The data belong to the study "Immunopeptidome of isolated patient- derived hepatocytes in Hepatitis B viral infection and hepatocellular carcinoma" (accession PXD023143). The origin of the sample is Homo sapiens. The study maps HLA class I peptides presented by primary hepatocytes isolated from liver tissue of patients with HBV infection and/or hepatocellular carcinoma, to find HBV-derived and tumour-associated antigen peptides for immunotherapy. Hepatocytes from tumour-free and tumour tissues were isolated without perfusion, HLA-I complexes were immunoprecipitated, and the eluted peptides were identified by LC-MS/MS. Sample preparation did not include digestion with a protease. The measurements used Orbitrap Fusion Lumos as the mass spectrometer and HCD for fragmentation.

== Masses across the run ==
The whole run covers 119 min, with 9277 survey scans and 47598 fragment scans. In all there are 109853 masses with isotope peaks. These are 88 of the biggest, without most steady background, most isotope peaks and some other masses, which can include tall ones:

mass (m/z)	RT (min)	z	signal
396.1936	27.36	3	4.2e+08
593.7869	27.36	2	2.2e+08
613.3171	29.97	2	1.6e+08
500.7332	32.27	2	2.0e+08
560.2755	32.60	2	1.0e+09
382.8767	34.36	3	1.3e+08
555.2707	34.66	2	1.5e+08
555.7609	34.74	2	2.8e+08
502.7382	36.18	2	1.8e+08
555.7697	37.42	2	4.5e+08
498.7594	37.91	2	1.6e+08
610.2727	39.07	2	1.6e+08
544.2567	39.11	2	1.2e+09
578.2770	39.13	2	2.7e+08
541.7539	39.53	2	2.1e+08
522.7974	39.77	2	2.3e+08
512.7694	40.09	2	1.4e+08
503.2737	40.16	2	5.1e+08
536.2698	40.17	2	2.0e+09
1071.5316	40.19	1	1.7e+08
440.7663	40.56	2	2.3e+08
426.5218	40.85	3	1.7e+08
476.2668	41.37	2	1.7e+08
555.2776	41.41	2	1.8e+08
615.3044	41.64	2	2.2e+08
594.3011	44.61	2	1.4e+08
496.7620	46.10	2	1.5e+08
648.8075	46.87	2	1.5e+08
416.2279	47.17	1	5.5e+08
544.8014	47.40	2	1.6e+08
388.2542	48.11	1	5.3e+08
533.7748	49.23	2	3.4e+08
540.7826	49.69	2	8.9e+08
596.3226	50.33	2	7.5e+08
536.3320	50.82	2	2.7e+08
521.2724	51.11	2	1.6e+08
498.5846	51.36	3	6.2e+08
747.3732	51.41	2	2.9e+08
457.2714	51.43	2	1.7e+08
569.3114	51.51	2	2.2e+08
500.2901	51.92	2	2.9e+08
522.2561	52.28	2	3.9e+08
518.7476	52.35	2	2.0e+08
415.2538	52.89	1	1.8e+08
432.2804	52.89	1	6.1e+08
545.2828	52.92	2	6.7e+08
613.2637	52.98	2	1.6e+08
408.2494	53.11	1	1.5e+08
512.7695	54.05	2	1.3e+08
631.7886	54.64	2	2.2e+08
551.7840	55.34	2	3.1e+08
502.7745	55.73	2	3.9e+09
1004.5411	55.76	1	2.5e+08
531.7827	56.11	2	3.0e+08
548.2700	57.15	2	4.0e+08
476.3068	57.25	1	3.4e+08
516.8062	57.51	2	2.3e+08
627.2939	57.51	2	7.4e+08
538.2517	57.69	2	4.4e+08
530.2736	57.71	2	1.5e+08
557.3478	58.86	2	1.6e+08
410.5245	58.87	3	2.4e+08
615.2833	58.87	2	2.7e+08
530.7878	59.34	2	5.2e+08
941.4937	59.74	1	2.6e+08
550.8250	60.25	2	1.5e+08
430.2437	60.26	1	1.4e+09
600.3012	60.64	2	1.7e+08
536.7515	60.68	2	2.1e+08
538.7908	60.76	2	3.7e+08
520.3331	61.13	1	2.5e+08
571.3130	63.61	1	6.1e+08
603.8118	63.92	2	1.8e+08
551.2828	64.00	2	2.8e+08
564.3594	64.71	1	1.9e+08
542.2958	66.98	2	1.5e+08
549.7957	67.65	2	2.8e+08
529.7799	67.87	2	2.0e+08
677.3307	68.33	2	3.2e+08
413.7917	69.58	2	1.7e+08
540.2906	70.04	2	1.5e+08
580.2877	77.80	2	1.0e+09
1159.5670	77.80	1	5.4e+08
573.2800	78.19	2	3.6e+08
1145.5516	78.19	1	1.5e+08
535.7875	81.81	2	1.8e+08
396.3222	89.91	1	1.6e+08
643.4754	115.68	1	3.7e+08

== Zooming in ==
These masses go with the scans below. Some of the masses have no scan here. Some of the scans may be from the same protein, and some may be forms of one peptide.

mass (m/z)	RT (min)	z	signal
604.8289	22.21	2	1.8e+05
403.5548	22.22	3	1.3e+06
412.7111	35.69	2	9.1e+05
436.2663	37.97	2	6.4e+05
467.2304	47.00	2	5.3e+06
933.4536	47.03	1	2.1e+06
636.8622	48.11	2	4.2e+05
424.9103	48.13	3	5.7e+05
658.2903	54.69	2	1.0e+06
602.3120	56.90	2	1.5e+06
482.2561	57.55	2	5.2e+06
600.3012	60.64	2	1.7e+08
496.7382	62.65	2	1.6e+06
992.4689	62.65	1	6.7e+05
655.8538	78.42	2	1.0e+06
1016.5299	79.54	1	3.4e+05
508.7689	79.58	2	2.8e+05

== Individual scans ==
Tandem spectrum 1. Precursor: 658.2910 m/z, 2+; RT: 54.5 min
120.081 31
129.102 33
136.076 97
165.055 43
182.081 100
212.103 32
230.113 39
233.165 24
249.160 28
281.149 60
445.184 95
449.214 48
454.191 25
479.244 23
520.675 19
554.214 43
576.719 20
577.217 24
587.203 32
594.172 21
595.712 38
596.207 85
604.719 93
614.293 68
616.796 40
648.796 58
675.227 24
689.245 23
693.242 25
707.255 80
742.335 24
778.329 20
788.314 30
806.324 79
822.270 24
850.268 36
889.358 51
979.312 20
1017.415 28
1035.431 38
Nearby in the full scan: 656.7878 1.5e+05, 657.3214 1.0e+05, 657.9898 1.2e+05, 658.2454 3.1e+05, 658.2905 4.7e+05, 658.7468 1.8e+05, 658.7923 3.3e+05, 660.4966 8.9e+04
Ions assigned: 136.076 [imm Y], 182.081 [y_1], 281.149 [y_2], 689.245 [b_6-H2O], 707.255 [b_6], 778.329 [a_7], 788.314 [b_7-H2O], 806.324 [b_7], 889.358 [b_8-H2O], 1017.415 [b_9-H2O], 1035.431 [b_9]
Best candidate: LTDM(+15.99)DDVTQVY
Match confidence: probable, 90%

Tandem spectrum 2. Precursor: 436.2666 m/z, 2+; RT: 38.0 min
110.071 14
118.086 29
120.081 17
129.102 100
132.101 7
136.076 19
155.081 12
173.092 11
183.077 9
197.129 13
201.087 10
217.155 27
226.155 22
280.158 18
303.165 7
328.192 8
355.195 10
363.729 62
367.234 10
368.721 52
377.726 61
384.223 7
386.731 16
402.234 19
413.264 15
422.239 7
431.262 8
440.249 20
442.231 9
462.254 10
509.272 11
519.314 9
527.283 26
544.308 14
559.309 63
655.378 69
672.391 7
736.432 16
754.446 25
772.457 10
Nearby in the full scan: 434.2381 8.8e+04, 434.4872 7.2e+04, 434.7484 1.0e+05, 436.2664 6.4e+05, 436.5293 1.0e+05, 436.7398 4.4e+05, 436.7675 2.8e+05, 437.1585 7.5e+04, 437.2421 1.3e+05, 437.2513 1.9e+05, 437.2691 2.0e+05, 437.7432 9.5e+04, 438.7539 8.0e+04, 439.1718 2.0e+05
Ions assigned: 118.086 [y_1], 197.129 [a_2], 217.155 [y_2], 303.165 [internal KSS], 328.192 [b_6++], 368.721 [b_7-H2O++], 377.726 [b_7++], 402.234 [internal SSKV], 422.239 [b_4-H2O], 431.262 [internal KSSK], 440.249 [b_4], 509.272 [b_5-H2O], 519.314 [y_5], 527.283 [b_5], 655.378 [b_6], 736.432 [b_7-H2O], 754.446 [b_7]
Best candidate: (-17.03)-QLKSSKVV
Match confidence: secure, 99%

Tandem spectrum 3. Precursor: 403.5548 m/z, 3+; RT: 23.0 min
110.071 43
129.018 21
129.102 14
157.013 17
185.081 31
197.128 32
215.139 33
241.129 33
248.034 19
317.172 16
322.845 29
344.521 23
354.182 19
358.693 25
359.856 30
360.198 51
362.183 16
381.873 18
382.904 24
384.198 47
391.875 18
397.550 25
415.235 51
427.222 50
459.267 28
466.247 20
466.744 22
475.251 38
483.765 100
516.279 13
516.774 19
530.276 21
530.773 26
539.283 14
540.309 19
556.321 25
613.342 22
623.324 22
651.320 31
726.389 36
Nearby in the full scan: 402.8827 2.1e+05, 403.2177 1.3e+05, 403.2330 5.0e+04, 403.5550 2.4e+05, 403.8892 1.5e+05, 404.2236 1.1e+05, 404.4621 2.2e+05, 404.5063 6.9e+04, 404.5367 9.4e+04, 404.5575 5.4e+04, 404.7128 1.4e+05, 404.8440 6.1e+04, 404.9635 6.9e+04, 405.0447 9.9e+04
Ions assigned: 110.071 [imm H], 215.139 [a_2], 322.845 [y_7+++], 362.183 [b_3-H2O], 397.550 [precursor-H2O+++], 415.235 [y_6++], 466.247 [b_7-H2O++], 466.744 [b_7-NH3++], 475.251 [b_7++], 483.765 [y_7++], 530.276 [b_8-H2O++], 530.773 [b_8-NH3++], 539.283 [b_8++], 540.309 [y_8++]
Best candidate: ELHQRREQL
Match confidence: secure, 99%

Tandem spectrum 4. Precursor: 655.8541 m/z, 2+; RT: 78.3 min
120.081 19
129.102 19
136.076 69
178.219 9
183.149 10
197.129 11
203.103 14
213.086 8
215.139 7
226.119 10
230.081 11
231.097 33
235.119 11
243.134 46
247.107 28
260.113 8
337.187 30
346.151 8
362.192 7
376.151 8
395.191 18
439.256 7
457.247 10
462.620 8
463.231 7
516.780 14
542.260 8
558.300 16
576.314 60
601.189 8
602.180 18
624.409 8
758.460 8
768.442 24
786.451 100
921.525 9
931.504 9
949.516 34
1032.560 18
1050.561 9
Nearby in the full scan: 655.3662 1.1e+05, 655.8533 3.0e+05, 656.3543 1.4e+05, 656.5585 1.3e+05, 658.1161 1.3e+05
Ions assigned: 136.076 [imm Y], 203.103 [internal TE-CO], 213.086 [internal TE-H2O], 231.097 [internal TE], 235.119 [b_2], 243.134 [y_2-H2O], 337.187 [b_6++], 346.151 [b_3-H2O], 362.192 [y_3], 439.256 [internal PEVL], 463.231 [b_4], 516.780 [b_9-H2O++], 558.300 [b_5-H2O], 576.314 [b_5], 758.460 [a_7], 768.442 [b_7-H2O], 786.451 [b_7], 921.525 [a_8], 931.504 [b_8-H2O], 949.516 [b_8], 1032.560 [b_9-H2O], 1050.561 [b_9]
Best candidate: HPEVLPIYTEL
Match confidence: secure, 99%

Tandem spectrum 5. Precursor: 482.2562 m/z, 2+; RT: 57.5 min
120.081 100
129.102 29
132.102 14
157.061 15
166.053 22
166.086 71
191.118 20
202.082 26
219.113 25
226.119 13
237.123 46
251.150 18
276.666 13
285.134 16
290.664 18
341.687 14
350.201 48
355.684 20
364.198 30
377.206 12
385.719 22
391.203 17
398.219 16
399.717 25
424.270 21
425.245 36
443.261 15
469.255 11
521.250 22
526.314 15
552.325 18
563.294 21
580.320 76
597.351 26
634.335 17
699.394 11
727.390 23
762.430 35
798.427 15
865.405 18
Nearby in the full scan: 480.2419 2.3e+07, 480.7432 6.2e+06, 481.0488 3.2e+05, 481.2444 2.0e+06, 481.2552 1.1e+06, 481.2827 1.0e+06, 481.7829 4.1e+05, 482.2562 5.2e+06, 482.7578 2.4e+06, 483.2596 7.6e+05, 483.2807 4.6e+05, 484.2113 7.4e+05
Ions assigned: 120.081 [imm F], 166.086 [y_1], 202.082 [b_2], 219.113 [y_2-H2O], 237.123 [y_2], 251.150 [internal LH], 285.134 [internal HF], 290.664 [b_5++], 355.684 [b_6-NH3++], 364.198 [b_6++], 391.203 [b_7-NH3++], 398.219 [internal LHF], 399.717 [b_7++], 443.261 [b_4], 469.255 [internal LHFA], 521.250 [y_4], 526.314 [internal KLHF], 552.325 [a_5], 563.294 [b_5-NH3], 580.320 [b_5], 634.335 [y_5], 699.394 [a_6], 727.390 [b_6], 762.430 [y_6], 798.427 [b_7]
Best candidate: SNKLHFAF
Match confidence: secure, 99%

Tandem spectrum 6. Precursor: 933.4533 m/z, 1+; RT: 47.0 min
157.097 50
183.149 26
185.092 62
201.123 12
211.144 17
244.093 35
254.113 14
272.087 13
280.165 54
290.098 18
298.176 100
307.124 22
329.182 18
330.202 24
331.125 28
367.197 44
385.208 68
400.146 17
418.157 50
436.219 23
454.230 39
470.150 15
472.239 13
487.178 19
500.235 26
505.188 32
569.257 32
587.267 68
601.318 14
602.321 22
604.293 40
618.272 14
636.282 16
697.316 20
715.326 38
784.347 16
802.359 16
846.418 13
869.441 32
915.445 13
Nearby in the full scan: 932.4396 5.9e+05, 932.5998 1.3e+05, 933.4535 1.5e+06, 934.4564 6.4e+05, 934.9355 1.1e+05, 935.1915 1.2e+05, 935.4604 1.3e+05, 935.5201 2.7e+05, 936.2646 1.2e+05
Ions assigned: 157.097 [a_2], 183.149 [internal PI-CO], 185.092 [b_2], 201.123 [y_2-H2O], 211.144 [internal PI], 244.093 [internal DQ], 272.087 [internal SSD-H2O], 290.098 [internal SSD], 298.176 [b_3], 329.182 [y_3-H2O], 331.125 [internal SDQ], 367.197 [b_4-H2O], 385.208 [b_4], 418.157 [internal SSDQ], 454.230 [b_5-H2O], 472.239 [b_5], 500.235 [internal PISSD], 569.257 [b_6-H2O], 587.267 [b_6], 618.272 [y_6-H2O], 636.282 [y_6], 697.316 [b_7-H2O], 715.326 [b_7], 784.347 [b_8-H2O], 802.359 [b_8], 846.418 [y_8], 915.445 [precursor-H2O]
Best candidate: SPISSDQSL
Match confidence: secure, 99%

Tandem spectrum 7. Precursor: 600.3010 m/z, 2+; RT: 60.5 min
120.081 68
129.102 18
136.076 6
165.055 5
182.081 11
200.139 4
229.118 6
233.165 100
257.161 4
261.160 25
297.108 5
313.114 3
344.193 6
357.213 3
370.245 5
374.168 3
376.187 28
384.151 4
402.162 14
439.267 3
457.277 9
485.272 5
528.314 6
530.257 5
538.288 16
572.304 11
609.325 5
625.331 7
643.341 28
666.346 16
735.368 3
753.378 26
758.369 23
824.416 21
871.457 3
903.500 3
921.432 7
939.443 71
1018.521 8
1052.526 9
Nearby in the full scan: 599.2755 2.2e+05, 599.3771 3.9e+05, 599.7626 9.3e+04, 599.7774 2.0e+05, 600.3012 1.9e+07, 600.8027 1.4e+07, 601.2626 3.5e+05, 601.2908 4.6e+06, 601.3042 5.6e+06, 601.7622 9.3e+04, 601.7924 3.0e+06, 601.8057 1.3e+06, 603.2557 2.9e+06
Ions assigned: 120.081 [imm F], 136.076 [imm Y], 182.081 [y_1], 200.139 [internal AK], 229.118 [internal LD], 233.165 [a_2], 257.161 [internal GAK], 261.160 [b_2], 297.108 [y_2], 344.193 [internal SGAK], 357.213 [internal KLD], 370.245 [internal GAKL], 376.187 [b_3], 538.288 [y_4], 609.325 [y_5], 666.346 [y_6], 735.368 [y_7-H2O], 753.378 [y_7], 824.416 [y_8], 903.500 [b_9], 921.432 [y_9-H2O], 939.443 [y_9], 1018.521 [b_10], 1052.526 [y_10]
Best candidate: FLDASGAKLDY
Match confidence: secure, 99%

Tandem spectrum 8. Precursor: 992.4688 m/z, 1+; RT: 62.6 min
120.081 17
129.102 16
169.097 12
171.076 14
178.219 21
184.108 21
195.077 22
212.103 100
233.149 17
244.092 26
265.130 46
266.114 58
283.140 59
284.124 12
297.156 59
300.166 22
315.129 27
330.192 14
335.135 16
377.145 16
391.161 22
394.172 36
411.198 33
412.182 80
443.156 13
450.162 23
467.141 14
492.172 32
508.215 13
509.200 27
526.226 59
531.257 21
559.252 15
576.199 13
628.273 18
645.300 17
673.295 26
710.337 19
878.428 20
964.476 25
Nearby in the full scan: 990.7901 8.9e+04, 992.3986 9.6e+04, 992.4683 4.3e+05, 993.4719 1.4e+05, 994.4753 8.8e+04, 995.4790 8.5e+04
Ions assigned: 120.081 [imm F], 184.108 [a_2], 212.103 [b_2], 233.149 [y_2], 283.140 [b_3], 297.156 [internal PAQ], 315.129 [internal AQD], 391.161 [internal QDF], 394.172 [b_4-NH3], 411.198 [b_4], 412.182 [internal PAQD], 508.215 [b_5-H2O], 509.200 [b_5-NH3], 526.226 [b_5], 559.252 [internal PAQDF], 645.300 [a_6], 673.295 [b_6], 710.337 [y_6], 878.428 [y_8]
Best candidate: NPAQDFSTL
Match confidence: secure, 99%

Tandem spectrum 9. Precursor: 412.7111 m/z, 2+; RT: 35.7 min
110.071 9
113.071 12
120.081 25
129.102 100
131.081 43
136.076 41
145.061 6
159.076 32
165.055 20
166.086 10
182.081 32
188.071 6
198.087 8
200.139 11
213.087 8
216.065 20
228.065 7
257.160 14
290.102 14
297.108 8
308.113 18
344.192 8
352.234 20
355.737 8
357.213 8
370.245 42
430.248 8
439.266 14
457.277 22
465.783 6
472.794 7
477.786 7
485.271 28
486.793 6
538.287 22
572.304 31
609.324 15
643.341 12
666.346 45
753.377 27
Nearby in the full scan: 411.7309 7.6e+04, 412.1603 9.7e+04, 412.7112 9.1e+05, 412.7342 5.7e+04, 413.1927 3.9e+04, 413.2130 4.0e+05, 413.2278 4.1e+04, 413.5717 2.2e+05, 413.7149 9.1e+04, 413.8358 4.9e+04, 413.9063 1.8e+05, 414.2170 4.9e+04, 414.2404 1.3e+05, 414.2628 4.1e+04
Compared with scan 7, the neutral mass is about 375.18 Da lighter. Recurring here: scan 7's y_1, y_2, y_4, y_5, y_6 and y_7. Moved by the same mass: scan 7's b_10 to 643.341 (b_7 here).
Ions assigned: 131.081 [a_2], 136.076 [imm Y], 159.076 [b_2], 182.081 [y_1], 198.087 [b_3-H2O], 257.160 [internal GAK], 297.108 [y_2], 344.192 [internal SGAK], 357.213 [internal KLD], 370.245 [internal GAKL], 538.287 [y_4], 609.324 [y_5], 643.341 [b_7], 666.346 [y_6], 753.377 [y_7]
Best candidate: ASGAKLDY
Match confidence: secure, 99%

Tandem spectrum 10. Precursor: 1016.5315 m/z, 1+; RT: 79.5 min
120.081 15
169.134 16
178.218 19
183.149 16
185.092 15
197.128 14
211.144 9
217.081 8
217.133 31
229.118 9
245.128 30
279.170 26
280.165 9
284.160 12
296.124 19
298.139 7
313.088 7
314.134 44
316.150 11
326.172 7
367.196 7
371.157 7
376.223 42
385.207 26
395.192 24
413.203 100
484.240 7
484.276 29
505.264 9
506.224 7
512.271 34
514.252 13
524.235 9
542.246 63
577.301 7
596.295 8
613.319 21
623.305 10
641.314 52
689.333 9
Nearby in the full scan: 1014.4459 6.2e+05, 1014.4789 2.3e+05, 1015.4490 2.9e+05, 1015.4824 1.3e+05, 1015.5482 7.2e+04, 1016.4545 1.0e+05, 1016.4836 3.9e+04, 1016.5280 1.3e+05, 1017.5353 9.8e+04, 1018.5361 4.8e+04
Ions assigned: 120.081 [imm F], 169.134 [a_2], 185.092 [internal PS], 197.128 [b_2], 217.081 [internal SE], 217.133 [internal PF-CO], 229.118 [internal EV], 245.128 [internal PF], 279.170 [y_2], 284.160 [b_3], 296.124 [internal PSE-H2O], 298.139 [internal SEV-H2O], 314.134 [internal PSE], 316.150 [internal SEV], 326.172 [internal VEP], 376.223 [y_3], 385.207 [a_4], 395.192 [b_4-H2O], 413.203 [b_4], 484.276 [a_5], 505.264 [y_4], 512.271 [b_5], 542.246 [internal PSEVE], 613.319 [a_6], 623.305 [b_6-H2O], 641.314 [b_6]
Best candidate: VPSEVEPFL
Match confidence: secure, 99%

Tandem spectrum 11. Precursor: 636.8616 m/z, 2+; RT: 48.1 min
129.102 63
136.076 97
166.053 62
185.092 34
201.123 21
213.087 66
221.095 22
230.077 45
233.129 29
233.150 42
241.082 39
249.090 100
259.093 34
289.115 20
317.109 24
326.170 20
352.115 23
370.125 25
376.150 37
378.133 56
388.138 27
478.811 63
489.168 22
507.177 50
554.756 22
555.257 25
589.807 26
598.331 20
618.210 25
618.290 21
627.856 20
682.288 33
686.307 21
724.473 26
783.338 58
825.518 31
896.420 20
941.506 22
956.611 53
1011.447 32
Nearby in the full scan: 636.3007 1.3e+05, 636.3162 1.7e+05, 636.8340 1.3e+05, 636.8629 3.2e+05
Ions assigned: 230.077 [b_3], 233.150 [y_2], 289.115 [a_4], 317.109 [b_4], 478.811 [y_9++], 627.856 [precursor-H2O++], 941.506 [b_10], 956.611 [y_9]
Best candidate: DGGSPSIKAKVTL
Match confidence: probable, 90%

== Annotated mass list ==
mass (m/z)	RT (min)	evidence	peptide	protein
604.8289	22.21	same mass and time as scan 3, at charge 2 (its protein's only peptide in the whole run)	ELHQRREQL	LRCH3 (rests on one peptide)
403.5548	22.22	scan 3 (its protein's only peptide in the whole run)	ELHQRREQL	LRCH3 (rests on one peptide)
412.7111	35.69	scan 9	ASGAKLDY	BZW1
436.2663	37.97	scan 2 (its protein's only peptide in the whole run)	(-17.03)-QLKSSKVV	SERPINA6 (rests on one peptide)
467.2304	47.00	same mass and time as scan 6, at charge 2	SPISSDQSL	MED1
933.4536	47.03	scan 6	SPISSDQSL	MED1
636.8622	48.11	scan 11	DGGSPSIKAKVTL	MED1
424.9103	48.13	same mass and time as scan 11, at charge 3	DGGSPSIKAKVTL	MED1
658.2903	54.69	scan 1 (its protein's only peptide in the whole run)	LTDM(+15.99)DDVTQVY	NUAK1 (rests on one peptide)
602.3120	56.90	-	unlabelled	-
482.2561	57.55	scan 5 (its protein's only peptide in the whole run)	SNKLHFAF	CHP1 (rests on one peptide)
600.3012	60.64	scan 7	FLDASGAKLDY	BZW1
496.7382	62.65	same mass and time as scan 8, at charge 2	NPAQDFSTL	MED1
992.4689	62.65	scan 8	NPAQDFSTL	MED1
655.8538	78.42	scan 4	HPEVLPIYTEL	SLC38A5 (or a close relative)
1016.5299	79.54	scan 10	VPSEVEPFL	SLC38A5
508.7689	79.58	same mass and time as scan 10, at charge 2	VPSEVEPFL	SLC38A5

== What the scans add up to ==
- Scans 4 and 10: 2 peptides of Sodium-coupled neutral amino acid transporter 5 (SLC38A5, Q8WUX1). These scans cover residues 272-282 and 425-433 of its 472 residues. 1 of the peptides could also come from a close relative.
- Scans 6, 8 and 11: 3 peptides of Mediator of RNA polymerase II transcription subunit 1 (MED1, Q15648). These scans cover residues 652-660, 1398-1410 and 1536-1544 of its 1581 residues.
- Scans 7 and 9: 2 peptides of eIF5-mimic protein 2 (BZW1, Q7L1Q6). These scans cover residues 53-63 of its 419 residues.